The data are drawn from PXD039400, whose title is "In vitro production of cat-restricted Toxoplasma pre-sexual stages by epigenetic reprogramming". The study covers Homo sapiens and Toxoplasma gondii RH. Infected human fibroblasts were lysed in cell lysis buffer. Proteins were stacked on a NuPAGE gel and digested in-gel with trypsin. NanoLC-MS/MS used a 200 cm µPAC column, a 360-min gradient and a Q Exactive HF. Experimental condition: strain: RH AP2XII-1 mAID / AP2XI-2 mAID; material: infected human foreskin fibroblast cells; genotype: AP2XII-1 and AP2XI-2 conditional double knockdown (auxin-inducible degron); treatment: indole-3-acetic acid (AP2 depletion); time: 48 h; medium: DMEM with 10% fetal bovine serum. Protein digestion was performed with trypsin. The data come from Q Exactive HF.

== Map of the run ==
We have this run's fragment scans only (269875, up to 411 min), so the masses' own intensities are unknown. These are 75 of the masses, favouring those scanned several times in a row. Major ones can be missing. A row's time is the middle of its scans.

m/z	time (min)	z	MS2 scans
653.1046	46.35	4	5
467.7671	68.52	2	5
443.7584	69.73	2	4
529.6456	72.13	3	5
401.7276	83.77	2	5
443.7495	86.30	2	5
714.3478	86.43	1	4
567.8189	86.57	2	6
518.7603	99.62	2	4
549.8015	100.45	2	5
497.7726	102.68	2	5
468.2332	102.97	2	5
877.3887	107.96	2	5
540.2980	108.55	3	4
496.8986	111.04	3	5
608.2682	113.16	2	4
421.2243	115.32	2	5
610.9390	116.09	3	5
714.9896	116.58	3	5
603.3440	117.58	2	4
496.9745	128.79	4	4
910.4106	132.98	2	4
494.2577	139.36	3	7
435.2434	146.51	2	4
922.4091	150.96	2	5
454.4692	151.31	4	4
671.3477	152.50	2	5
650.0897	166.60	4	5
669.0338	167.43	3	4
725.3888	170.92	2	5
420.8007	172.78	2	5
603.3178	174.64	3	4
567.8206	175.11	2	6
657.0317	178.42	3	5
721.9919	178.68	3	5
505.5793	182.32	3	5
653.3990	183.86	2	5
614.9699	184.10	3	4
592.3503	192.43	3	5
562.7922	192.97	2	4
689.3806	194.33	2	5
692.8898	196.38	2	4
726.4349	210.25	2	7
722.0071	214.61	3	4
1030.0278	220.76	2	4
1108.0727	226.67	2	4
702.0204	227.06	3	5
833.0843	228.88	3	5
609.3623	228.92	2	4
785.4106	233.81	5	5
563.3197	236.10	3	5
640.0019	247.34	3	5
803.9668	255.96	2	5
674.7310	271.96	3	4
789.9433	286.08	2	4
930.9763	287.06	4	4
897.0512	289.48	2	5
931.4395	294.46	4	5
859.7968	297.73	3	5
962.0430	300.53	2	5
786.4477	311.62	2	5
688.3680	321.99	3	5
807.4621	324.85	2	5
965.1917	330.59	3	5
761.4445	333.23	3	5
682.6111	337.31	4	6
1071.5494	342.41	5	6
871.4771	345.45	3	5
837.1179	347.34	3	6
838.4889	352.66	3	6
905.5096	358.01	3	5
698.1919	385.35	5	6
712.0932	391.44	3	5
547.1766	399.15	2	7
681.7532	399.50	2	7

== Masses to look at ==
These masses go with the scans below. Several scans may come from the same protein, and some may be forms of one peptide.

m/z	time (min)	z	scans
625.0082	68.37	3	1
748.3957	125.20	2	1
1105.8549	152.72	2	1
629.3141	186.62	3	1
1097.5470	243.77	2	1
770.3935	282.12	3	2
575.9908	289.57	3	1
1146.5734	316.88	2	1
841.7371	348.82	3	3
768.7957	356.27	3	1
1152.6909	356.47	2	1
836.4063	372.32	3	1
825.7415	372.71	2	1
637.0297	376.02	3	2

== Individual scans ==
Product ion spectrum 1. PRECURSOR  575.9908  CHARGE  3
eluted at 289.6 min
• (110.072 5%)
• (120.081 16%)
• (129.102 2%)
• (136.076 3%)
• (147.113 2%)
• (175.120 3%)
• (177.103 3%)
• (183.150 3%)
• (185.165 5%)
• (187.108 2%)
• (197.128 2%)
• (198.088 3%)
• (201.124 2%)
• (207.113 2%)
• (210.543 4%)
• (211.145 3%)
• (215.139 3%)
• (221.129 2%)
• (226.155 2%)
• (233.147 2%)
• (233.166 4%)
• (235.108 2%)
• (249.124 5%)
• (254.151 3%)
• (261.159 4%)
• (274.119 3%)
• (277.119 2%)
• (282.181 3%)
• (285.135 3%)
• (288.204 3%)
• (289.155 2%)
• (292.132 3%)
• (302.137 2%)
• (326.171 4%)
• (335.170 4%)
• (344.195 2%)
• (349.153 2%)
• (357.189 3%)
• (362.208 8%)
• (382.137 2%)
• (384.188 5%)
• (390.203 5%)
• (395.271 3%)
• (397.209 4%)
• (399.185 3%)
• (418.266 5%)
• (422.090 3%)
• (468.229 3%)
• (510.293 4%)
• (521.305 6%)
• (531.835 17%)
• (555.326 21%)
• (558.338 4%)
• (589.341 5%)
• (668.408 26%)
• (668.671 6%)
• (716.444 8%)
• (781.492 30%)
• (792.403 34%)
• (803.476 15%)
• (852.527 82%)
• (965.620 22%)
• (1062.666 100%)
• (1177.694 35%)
Leading candidate: ASGFSVDPLALLHASLK (prob. 0.99)
Protein: RNA polymerase II accessory factor CDC73 (BN1205_107660, B6KRB0, Toxoplasma gondii)
Peak assignments: {"y10": 1062.666, "y8": 852.527, "y11": 1177.694, "y7": 781.492, "y6": 668.408, "y9": 965.620, "y5": 555.326, "y10++": 531.835, "F immonium": 120.081, "H immonium": 110.072, "y4": 418.266, "int(DPL)": 326.171, "int(DPLA)": 397.209, "int(SVDP)": 399.185, "b3-H2O": 198.088, "int(PL-CO)": 183.150, "int(PLA)": 282.181, "int(PL)": 211.145, "int(SV)": 187.108, "y1-H2O": 129.102, "y1": 147.113, "int(FS-CO)": 207.113, "int(FS)": 235.108, "y4-NH3++": 201.124}

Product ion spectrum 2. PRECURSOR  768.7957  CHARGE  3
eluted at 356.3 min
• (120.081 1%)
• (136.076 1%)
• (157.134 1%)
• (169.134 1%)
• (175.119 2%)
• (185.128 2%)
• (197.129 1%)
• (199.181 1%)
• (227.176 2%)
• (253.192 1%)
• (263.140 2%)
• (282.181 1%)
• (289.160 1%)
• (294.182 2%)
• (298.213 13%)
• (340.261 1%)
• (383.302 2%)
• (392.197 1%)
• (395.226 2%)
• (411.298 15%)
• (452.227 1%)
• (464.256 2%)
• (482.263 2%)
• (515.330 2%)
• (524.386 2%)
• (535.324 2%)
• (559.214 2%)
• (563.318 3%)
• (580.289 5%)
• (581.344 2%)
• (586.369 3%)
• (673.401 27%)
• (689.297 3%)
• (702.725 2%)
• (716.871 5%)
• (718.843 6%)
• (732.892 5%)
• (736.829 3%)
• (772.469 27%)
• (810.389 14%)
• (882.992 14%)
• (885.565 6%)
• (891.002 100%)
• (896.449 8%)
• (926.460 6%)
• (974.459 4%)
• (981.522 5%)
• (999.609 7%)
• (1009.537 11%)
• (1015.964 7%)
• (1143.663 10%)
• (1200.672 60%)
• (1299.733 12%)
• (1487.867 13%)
Leading candidate: AIILIPPVTSVGGSNLVSALLNR (prob. 0.99)
Protein: RNA polymerase II accessory factor CDC73 (BN1205_107660, B6KRB0, Toxoplasma gondii)
Peak assignments: {"y18++": 891.002, "y12": 1200.672, "y6": 673.401, "y7": 772.469, "b4": 411.298, "b3": 298.213, "y13": 1299.733, "y11": 1143.663, "y9": 999.609, "y8": 885.565, "y11-H2O++": 563.318, "y5": 586.369, "b5": 524.386, "a4": 383.302, "y4": 515.330, "b2": 185.128, "int(PPVTS)": 482.263, "int(PPV)": 294.182, "int(II)": 227.176, "y1": 175.119, "int(IIL)": 340.261, "int(II-CO)": 199.181, "int(PV)": 197.129, "a2": 157.134, "y2": 289.160, "int(PV-CO)": 169.134}

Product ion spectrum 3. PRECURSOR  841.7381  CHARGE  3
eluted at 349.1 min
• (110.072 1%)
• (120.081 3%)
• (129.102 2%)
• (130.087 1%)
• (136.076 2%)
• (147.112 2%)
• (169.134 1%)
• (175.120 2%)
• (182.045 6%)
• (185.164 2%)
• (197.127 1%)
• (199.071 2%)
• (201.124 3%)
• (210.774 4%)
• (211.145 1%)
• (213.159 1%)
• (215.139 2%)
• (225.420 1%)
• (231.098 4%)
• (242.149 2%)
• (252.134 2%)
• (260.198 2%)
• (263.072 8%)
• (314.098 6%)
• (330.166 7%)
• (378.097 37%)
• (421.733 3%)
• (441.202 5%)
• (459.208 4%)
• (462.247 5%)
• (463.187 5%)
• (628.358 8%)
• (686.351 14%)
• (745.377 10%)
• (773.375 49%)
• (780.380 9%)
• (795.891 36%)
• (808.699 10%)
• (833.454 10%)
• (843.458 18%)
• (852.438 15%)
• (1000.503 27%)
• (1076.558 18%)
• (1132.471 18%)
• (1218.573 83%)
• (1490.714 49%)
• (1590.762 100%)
Leading candidate: DM[+15.9949]DLTEVITGTLW[+31.9898]NLSSHDSIK (prob. 0.90)
Protein: Catenin delta-1 (CTNND1, O60716, Homo sapiens)
Peak assignments: {"y14": 1590.762, "y10": 1218.573, "y7": 773.375, "b3": 378.097, "y14++": 795.891, "y9": 1000.503, "y15++": 852.438, "y6": 686.351, "y13++": 745.377, "b2": 263.072, "int(DLT)": 330.166, "b3-CH4SO": 314.098, "y4": 462.247, "int(DLTE)": 459.208, "int(TE)": 231.098, "int(LS)": 201.124, "y2": 260.198, "int(VI-CO)": 185.164, "y1-H2O": 129.102, "y1": 147.112, "int(LT)": 215.139, "b2-CH4SO": 199.071, "y1-NH3": 130.087, "H immonium": 110.072, "int(LT-H2O)": 197.127, "int(VI)": 213.159}

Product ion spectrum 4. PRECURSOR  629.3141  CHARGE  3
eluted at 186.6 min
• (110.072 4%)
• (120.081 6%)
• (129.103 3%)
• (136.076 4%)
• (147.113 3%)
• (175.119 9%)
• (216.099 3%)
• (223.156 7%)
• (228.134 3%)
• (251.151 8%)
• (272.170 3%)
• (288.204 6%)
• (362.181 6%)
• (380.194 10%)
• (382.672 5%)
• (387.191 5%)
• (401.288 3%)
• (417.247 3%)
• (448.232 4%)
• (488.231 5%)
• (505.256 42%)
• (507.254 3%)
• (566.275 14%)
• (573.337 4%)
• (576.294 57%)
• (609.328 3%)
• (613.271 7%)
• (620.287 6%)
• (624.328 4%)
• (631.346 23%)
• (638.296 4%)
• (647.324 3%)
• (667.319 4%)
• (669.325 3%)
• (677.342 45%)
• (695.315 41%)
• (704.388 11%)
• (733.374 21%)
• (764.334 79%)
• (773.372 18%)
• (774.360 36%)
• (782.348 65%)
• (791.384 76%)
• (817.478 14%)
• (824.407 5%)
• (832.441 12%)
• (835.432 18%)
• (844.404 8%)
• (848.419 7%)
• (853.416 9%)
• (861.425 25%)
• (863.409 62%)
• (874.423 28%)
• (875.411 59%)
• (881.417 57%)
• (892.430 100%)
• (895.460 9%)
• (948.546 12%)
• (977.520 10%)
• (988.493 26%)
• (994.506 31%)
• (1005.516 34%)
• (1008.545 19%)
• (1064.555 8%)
Leading candidate: HIEWESVLTNTAGC[+57.0215]LR (prob. 0.99)
Protein: Catenin delta-1 (CTNND1, O60716, Homo sapiens)
Peak assignments: {"y8": 892.430, "b6-H2O": 764.334, "y7": 791.384, "b6": 782.348, "b7-H2O": 863.409, "y8-NH3": 875.411, "b7": 881.417, "y5": 576.294, "y6": 677.342, "y4": 505.256, "b5": 695.315, "y7-NH3": 774.360, "y9": 1005.516, "b8": 994.506, "y8-H2O": 874.423, "y9-NH3": 988.493, "y7-H2O": 773.372, "b4": 566.275, "b3": 380.194, "a7": 853.416, "y1": 175.119, "b2": 251.151, "a2": 223.156, "b3-H2O": 362.181, "y2": 288.204, "y4-NH3": 488.231, "b6-H2O++": 382.672, "y7-H2O++": 387.191, "a5": 667.319, "y3": 448.232, "H immonium": 110.072, "int(TN)": 216.099}

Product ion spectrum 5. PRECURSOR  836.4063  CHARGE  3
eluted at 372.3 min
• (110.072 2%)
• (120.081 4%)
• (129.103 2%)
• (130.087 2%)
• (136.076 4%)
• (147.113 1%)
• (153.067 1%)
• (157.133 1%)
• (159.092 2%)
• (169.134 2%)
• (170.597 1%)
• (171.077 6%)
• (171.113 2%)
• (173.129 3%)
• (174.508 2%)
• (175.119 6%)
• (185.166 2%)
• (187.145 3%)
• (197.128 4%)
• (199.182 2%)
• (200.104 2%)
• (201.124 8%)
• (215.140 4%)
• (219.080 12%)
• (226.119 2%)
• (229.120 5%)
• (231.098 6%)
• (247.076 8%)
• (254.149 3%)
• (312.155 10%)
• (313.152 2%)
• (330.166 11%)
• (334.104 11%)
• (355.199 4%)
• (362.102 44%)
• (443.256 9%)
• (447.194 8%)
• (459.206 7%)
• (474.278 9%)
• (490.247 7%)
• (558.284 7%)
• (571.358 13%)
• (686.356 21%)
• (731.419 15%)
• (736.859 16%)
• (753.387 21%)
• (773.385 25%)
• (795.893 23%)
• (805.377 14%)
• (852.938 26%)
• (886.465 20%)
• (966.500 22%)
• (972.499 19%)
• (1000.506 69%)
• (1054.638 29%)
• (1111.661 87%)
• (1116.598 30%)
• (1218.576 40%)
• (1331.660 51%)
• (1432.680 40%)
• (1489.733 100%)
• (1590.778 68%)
Compared with scan 3, this peptide measures about 16.00 Da lighter. The peaks in common include scan 3's y1, y7, y9, y10, y14 and y14++. Moved by the same mass: that scan's b2 to 247.076, b3 to 362.102.
Leading candidate: DMDLTEVITGTLW[+31.9898]NLSSHDSIK (prob. 0.90)
Protein: Catenin delta-1 (CTNND1, O60716, Homo sapiens)
Peak assignments: {"y13": 1489.733, "y9": 1000.506, "y14": 1590.778, "y11": 1331.660, "b3": 362.102, "y10": 1218.576, "y7": 773.385, "y14++": 795.893, "y8": 886.465, "y13-NH3++": 736.859, "a2": 219.080, "int(DLT)": 330.166, "a3": 334.104, "int(DLT-H2O)": 312.155, "b2": 247.076, "int(LS)": 201.124, "int(DLTE)": 459.206, "int(TE)": 231.098, "int(DL)": 229.120, "int(LT)": 215.140, "int(LT-H2O)": 197.128, "int(LS-CO)": 173.129, "int(LT-CO)": 187.145, "H immonium": 110.072, "W immonium": 159.092, "y1-H2O": 129.103, "y1-NH3": 130.087, "y1": 147.113}

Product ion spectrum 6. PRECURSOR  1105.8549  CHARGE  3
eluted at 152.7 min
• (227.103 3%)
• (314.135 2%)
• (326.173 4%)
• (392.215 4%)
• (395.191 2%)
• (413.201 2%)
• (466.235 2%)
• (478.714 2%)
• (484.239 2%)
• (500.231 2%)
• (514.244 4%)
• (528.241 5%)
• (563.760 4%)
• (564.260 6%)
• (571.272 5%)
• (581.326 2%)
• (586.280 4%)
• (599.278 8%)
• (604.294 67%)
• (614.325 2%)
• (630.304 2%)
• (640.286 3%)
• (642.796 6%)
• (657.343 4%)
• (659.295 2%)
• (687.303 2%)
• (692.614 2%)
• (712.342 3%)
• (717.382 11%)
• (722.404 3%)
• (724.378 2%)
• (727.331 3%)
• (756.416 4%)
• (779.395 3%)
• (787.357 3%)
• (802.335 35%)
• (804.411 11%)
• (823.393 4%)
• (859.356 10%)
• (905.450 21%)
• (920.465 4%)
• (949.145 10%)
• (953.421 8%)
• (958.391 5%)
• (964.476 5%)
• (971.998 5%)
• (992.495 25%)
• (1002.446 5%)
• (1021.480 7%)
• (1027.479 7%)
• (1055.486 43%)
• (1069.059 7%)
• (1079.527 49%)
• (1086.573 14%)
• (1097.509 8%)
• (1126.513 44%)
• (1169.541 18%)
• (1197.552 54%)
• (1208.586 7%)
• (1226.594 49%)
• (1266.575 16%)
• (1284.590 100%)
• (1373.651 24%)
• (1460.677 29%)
Leading candidate: AAGRDESDGPVAASPEVSSASFFSSTSLPDSTGK as its M+1 isotope (prob. 0.99)
Protein: RNA polymerase II accessory factor CDC73 (BN1205_107660, B6KRB0, Toxoplasma gondii)
Peak assignments: {"b14": 1284.590, "y6": 604.294, "b13": 1197.552, "y11": 1079.527, "y12": 1226.594, "b12": 1126.513, "b11": 1055.486, "b8": 802.335, "y14": 1460.677, "y10": 992.495, "y13": 1373.651, "y9": 905.450, "b14-H2O": 1266.575, "y8": 804.411, "y7": 717.382, "b9": 859.356, "b13++": 599.278, "y12-H2O": 1208.586, "a11": 1027.479, "b14++": 642.796, "b12++ 13C": 564.260, "b11++": 528.241, "int(PEVSSA)": 571.272, "y4": 392.215, "y6-H2O": 586.280, "int(PEV)": 326.173, "b12++": 563.760, "int(PE)": 227.103, "b7": 687.303, "b10++": 478.714, "int(SPEV)": 413.201, "int(SPE)": 314.135}

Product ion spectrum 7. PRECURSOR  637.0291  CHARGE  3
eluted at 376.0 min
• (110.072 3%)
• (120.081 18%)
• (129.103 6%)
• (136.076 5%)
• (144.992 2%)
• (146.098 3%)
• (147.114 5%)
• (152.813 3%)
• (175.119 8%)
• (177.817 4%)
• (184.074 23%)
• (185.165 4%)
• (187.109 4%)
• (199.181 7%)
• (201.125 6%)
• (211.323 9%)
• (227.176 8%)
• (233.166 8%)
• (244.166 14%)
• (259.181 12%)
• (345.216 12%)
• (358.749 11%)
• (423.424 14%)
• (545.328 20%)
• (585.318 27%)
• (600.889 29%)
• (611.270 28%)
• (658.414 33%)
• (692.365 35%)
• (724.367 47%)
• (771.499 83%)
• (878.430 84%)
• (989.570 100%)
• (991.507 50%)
Leading candidate: KESFSLADIFLLLSTPK (prob. 0.99)
Protein: RNA polymerase II accessory factor CDC73 (BN1205_107660, B6KRB0, Toxoplasma gondii)
Peak assignments: {"b8": 878.430, "y7": 771.499, "b9": 991.507, "b6": 692.365, "y6": 658.414, "y5": 545.328, "F immonium": 120.081, "y2": 244.166, "y3": 345.216, "int(LL)": 227.176, "int(LL-CO)": 199.181, "y1-H2O": 129.103, "int(SL)": 201.125, "y1": 147.114}

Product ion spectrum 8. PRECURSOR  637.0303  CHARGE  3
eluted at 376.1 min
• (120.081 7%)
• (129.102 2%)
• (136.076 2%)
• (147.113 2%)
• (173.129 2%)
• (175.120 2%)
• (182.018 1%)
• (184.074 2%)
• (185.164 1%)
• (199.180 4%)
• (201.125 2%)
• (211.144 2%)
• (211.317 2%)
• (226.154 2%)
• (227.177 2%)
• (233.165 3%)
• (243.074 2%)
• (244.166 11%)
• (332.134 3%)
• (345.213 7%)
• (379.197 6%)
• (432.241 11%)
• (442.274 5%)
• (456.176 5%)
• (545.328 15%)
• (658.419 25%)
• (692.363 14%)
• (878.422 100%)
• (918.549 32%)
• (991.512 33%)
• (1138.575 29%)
The same precursor as scan 7 and at about the same time. Shared peaks include scan 7's b6, b8, b9, y1, y2, y3, y5 and y6.
Leading candidate: KESFSLADIFLLLSTPK (prob. 0.99)
Protein: RNA polymerase II accessory factor CDC73 (BN1205_107660, B6KRB0, Toxoplasma gondii)
Peak assignments: {"b8": 878.422, "b9": 991.512, "y8": 918.549, "b10": 1138.575, "y6": 658.419, "y5": 545.328, "b6": 692.363, "y4": 432.241, "y2": 244.166, "y3": 345.213, "F immonium": 120.081, "int(LL-CO)": 199.180, "int(SL)": 201.125, "y1": 147.113, "int(LL)": 227.177, "y1-H2O": 129.102, "int(SL-CO)": 173.129, "y2-H2O": 226.154}

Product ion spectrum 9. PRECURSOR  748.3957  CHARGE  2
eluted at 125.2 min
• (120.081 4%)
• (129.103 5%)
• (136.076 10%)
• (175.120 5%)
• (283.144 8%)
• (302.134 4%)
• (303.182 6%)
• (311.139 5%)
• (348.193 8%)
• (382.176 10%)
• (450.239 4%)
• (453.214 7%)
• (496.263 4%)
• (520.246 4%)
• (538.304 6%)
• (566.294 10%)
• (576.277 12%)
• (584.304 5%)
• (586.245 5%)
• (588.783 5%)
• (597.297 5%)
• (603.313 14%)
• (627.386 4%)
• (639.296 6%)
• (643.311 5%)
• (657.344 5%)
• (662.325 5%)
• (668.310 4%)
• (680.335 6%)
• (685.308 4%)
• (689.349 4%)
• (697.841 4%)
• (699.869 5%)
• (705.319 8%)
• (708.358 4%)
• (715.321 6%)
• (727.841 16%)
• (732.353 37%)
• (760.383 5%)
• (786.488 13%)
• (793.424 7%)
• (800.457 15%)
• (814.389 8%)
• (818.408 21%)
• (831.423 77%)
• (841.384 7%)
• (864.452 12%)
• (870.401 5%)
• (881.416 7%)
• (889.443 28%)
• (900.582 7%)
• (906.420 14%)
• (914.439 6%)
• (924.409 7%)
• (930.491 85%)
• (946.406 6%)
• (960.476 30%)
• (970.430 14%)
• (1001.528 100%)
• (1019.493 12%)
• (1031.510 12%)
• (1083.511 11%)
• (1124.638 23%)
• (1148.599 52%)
Leading candidate: LAYFAVVENENVK (prob. 0.99)
Protein: Splicing factor subunit (BN1205_099920, B6K9E9, Toxoplasma gondii)
Peak assignments: {"y9": 1001.528, "y8": 930.491, "y7": 831.423, "y10": 1148.599, "y6": 732.353, "y5": 603.313, "Y immonium": 136.076, "b5": 566.294, "int(AYF)": 382.176, "y7-NH3": 814.389, "b3": 348.193, "int(YF-CO)": 283.144, "int(AYFA)": 453.214, "a5": 538.304, "y6-NH3": 715.321, "int(YF)": 311.139, "y1-H2O": 129.103, "F immonium": 120.081}
Further peaks fit a co-eluting peptide: TVHTGPSIAC[+57.0215]STAAALEWNEK/3 at m/z 748.36, with y4 576.277, b7 680.335, y5 705.319, b8 793.424, y6 818.408, y7 889.443, y8 960.476

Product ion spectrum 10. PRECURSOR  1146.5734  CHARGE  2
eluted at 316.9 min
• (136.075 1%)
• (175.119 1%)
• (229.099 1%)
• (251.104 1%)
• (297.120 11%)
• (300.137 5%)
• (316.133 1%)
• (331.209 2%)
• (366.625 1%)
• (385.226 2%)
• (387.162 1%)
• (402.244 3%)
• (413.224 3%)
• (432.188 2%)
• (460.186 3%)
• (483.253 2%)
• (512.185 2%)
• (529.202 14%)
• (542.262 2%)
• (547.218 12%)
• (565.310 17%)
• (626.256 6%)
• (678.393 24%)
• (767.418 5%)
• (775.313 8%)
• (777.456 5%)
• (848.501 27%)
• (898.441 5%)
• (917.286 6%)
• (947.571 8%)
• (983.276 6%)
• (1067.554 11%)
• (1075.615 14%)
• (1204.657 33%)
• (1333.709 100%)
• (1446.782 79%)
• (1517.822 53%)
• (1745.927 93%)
Leading candidate: [-17.0265]-QGQYSPMAIEEQVAVIYAGVR (prob. 0.99)
Protein: ATP synthase F(1) complex subunit alpha, mitochondrial (ATP5F1A, P25705, Homo sapiens)
Peak assignments: {"y12": 1333.709, "y16": 1745.927, "y13": 1446.782, "y14": 1517.822, "y11": 1204.657, "y8": 848.501, "y6": 678.393, "y5": 565.310, "y10": 1075.615, "b5-H2O": 529.202, "b5": 547.218, "b3": 297.120, "y9": 947.571, "b7": 775.313, "b6-H2O": 626.256, "int(PMA)": 300.137, "y7": 777.456, "b4": 460.186, "int(PMAI)": 413.224, "y4": 402.244, "a4": 432.188, "y3": 331.209, "int(PMAIE)": 542.262, "y4-NH3": 385.226, "y1": 175.119, "int(PM)": 229.099, "int(SPM)": 316.133, "int(YS)": 251.104, "Y immonium": 136.075}

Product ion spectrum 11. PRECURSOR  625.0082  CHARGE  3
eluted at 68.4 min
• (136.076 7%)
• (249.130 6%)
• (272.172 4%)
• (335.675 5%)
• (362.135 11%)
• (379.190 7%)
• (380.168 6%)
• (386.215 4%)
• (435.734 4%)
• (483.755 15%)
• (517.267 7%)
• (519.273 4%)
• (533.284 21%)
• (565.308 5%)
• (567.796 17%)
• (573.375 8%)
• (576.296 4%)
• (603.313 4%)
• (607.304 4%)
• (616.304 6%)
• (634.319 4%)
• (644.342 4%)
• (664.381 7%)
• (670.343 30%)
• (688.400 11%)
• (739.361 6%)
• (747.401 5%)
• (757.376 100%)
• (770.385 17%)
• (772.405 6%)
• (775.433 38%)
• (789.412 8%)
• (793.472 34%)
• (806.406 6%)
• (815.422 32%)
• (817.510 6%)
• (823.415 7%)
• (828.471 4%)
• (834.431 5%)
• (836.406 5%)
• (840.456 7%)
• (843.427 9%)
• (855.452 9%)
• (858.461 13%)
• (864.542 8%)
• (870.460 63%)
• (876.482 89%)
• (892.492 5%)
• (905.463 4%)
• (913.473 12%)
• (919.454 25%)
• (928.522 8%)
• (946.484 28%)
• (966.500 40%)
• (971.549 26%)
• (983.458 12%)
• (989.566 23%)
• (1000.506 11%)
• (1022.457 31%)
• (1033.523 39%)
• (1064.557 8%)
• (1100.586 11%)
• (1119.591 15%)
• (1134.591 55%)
Leading candidate: LAGSAGAPLPAPVGHSGLGDK as its M+1 isotope (prob. 0.80)
Protein: RNA polymerase II accessory factor CDC73 (BN1205_107660, B6KRB0, Toxoplasma gondii), if the peptide is right
Peak assignments: {"y12": 1134.591, "y10": 966.500, "y12++": 567.796, "y8": 770.385, "y10++": 483.755, "y17++": 772.405, "y11++": 519.273, "y6": 576.296}

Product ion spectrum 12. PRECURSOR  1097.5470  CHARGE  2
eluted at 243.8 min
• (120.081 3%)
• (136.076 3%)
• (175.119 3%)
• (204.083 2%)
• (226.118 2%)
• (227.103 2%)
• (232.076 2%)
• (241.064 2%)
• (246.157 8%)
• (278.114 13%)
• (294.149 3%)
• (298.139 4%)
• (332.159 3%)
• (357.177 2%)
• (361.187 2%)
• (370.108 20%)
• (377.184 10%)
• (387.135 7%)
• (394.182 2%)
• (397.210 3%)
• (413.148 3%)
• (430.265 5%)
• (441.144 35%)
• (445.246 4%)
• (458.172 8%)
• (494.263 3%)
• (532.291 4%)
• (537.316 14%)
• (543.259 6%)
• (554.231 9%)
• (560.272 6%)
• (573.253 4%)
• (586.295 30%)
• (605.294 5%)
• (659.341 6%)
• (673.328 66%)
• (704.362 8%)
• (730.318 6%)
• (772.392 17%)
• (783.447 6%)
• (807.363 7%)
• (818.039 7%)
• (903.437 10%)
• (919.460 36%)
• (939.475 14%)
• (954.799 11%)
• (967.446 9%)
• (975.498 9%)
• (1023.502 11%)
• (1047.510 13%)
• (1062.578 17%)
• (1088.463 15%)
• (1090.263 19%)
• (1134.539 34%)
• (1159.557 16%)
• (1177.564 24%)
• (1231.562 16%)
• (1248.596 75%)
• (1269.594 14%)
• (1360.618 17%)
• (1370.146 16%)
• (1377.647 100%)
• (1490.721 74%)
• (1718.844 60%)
Leading candidate: YNVVDLLENSQFVSPQDAR (prob. 0.99)
Protein: RNA polymerase II accessory factor CDC73 (BN1205_107660, B6KRB0, Toxoplasma gondii)
Peak assignments: {"y12": 1377.647, "y11": 1248.596, "y13": 1490.721, "y6": 673.328, "y15": 1718.844, "y8": 919.460, "y10": 1134.539, "y5": 586.295, "y7": 772.392, "y12-NH3": 1360.618, "y11-NH3": 1231.562, "y9": 1047.510, "b2": 278.114, "b3": 377.184, "b6": 704.362, "y2": 246.157, "Y immonium": 136.076, "F immonium": 120.081, "y1": 175.119, "y3": 361.187, "int(PQ)": 226.118, "int(LEN)": 357.177}

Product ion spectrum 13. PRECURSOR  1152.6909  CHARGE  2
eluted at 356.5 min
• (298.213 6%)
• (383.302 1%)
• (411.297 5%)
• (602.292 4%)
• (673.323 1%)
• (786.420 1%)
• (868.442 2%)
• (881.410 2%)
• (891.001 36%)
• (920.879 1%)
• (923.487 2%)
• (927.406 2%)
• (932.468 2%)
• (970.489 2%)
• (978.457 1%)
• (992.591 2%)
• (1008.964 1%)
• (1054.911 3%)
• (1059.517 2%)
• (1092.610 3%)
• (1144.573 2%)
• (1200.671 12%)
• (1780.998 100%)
Same neutral mass as scan 2, at another charge and at about the same time. Recurring here: that scan's b3, b4, y12 and y18++.
Leading candidate: AIILIPPVTSVGGSNLVSALLNR (prob. 0.60)
Protein: RNA polymerase II accessory factor CDC73 (BN1205_107660, B6KRB0, Toxoplasma gondii), if the peptide is right
Peak assignments: {"y18": 1780.998, "y18++": 891.001, "y12": 1200.671, "b3": 298.213, "b4": 411.297, "a4": 383.302}

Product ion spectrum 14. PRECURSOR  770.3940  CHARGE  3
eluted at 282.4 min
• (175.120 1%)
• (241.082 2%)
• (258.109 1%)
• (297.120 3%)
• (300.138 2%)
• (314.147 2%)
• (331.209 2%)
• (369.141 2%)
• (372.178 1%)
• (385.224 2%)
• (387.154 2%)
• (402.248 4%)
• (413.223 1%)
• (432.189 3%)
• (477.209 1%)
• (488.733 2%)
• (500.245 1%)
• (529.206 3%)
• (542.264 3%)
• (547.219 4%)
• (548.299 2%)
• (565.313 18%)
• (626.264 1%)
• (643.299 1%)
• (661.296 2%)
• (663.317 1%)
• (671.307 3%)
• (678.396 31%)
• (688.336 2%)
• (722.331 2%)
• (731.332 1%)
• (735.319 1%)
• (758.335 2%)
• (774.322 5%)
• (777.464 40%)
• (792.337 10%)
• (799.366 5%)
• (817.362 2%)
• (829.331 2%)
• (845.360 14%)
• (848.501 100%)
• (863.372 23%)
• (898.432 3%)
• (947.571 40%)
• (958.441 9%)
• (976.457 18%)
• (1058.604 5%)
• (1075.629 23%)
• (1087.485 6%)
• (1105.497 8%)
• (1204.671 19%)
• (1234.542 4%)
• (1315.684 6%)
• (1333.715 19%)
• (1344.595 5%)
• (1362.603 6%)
Against scan 10, this peptide measures about 17.03 Da heavier. The peaks in common include that scan's y5, y6, y7, y8, y9, y10, y11 and y12. Shifted by that mass: scan 10's b3 to 314.147, b4 to 477.209, b7 to 792.337.
Leading candidate: QGQYSPMAIEEQVAVIYAGVR (prob. 0.99)
Protein: ATP synthase F(1) complex subunit alpha, mitochondrial (ATP5F1A, P25705, Homo sapiens)
Peak assignments: {"y8": 848.501, "y9": 947.571, "y7": 777.464, "y6": 678.396, "y10": 1075.629, "b8": 863.372, "y12": 1333.715, "y11": 1204.671, "y5": 565.313, "b9": 976.457, "b8-H2O": 845.360, "b7": 792.337, "b9-H2O": 958.441, "b10": 1105.497, "b12": 1362.603, "b10-H2O": 1087.485, "y10-NH3": 1058.604, "b7-H2O": 774.322, "b12-H2O": 1344.595, "b11": 1234.542, "y4": 402.248, "b5-NH3": 547.219, "int(PMAIE)": 542.264, "int(PMAIEE)": 671.307, "b3-NH3": 297.120, "int(EEQ)": 387.154, "int(EEQ-H2O)": 369.141, "y3": 331.209, "b6": 661.296, "y4-NH3": 385.224, "int(PMA)": 300.138, "b3": 314.147, "b4": 477.209, "int(EQ)": 258.109, "int(PMAI)": 413.223, "y1": 175.120, "int(IEE)": 372.178}

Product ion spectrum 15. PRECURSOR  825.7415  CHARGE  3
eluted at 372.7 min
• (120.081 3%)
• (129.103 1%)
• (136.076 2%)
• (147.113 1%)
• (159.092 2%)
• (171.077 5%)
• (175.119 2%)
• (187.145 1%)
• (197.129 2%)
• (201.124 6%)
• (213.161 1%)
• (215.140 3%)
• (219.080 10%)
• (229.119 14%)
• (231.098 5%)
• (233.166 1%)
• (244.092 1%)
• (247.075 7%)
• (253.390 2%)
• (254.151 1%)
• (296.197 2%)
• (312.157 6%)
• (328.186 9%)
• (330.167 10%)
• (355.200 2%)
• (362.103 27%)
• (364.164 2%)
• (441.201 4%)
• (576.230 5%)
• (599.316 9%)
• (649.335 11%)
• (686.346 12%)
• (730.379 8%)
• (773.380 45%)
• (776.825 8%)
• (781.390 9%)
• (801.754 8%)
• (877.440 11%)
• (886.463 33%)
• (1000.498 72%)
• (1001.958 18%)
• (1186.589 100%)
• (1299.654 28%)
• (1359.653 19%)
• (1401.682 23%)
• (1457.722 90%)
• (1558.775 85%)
Compared with scan 5, this peptide measures about 31.99 Da lighter. The peaks in common include scan 5's b2, b3, y1, y7, y8 and y9. Shifted by that mass: that scan's y10 to 1186.589, y11 to 1299.654, y13 to 1457.722, y14 to 1558.775.
Leading candidate: DMDLTEVITGTLWNLSSHDSIK (prob. 0.99)
Protein: Catenin delta-1 (CTNND1, O60716, Homo sapiens)
Peak assignments: {"y10": 1186.589, "y13": 1457.722, "y14": 1558.775, "y9": 1000.498, "y7": 773.380, "y8": 886.463, "y11": 1299.654, "b3": 362.103, "int(DL)": 229.119, "y6": 686.346, "a2": 219.080, "int(DLT)": 330.167, "y5": 599.316, "b2": 247.075, "int(LS)": 201.124, "int(DLT-H2O)": 312.157, "b5": 576.230, "int(TE)": 231.098, "int(LT)": 215.140, "W immonium": 159.092, "int(LT-H2O)": 197.129, "y1": 147.113, "int(VI)": 213.161, "int(LT-CO)": 187.145, "y1-H2O": 129.103}

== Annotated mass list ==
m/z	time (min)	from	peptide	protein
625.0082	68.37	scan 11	LAGSAGAPLPAPVGHSGLGDK as its M+1 isotope (uncertain)	RNA polymerase II accessory factor CDC73 (B6KRB0), if the peptide is right
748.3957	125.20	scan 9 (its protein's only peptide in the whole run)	LAYFAVVENENVK	Splicing factor subunit (B6K9E9) (rests on one peptide)
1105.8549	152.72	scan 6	AAGRDESDGPVAASPEVSSASFFSSTSLPDSTGK as its M+1 isotope	RNA polymerase II accessory factor CDC73 (B6KRB0)
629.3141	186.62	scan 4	HIEWESVLTNTAGC[+57.0215]LR	CTNND1
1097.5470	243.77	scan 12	YNVVDLLENSQFVSPQDAR	RNA polymerase II accessory factor CDC73 (B6KRB0)
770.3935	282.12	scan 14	QGQYSPMAIEEQVAVIYAGVR	ATP5F1A
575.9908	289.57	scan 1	ASGFSVDPLALLHASLK	RNA polymerase II accessory factor CDC73 (B6KRB0)
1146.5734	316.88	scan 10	[-17.0265]-QGQYSPMAIEEQVAVIYAGVR	ATP5F1A
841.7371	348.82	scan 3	DM[+15.9949]DLTEVITGTLW[+31.9898]NLSSHDSIK	CTNND1
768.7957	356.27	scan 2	AIILIPPVTSVGGSNLVSALLNR	RNA polymerase II accessory factor CDC73 (B6KRB0)
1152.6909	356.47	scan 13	AIILIPPVTSVGGSNLVSALLNR (uncertain)	RNA polymerase II accessory factor CDC73 (B6KRB0), if the peptide is right
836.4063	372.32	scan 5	DMDLTEVITGTLW[+31.9898]NLSSHDSIK	CTNND1
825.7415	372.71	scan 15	DMDLTEVITGTLWNLSSHDSIK	CTNND1
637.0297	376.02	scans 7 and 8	KESFSLADIFLLLSTPK	RNA polymerase II accessory factor CDC73 (B6KRB0)

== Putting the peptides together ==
- Scans 1, 2, 6, 7, 8 and 12: 5 peptides of RNA polymerase II accessory factor CDC73 (BN1205_107660, B6KRB0, Toxoplasma gondii). These scans cover residues 10-60, 101-117 and 443-484 of its 720 residues. Scans 11 and 13 may belong here too.
- Scans 3, 4, 5 and 15: 2 peptides of Catenin delta-1 (CTNND1, O60716, Homo sapiens). These scans cover residues 465-486 and 520-535 of its 968 residues.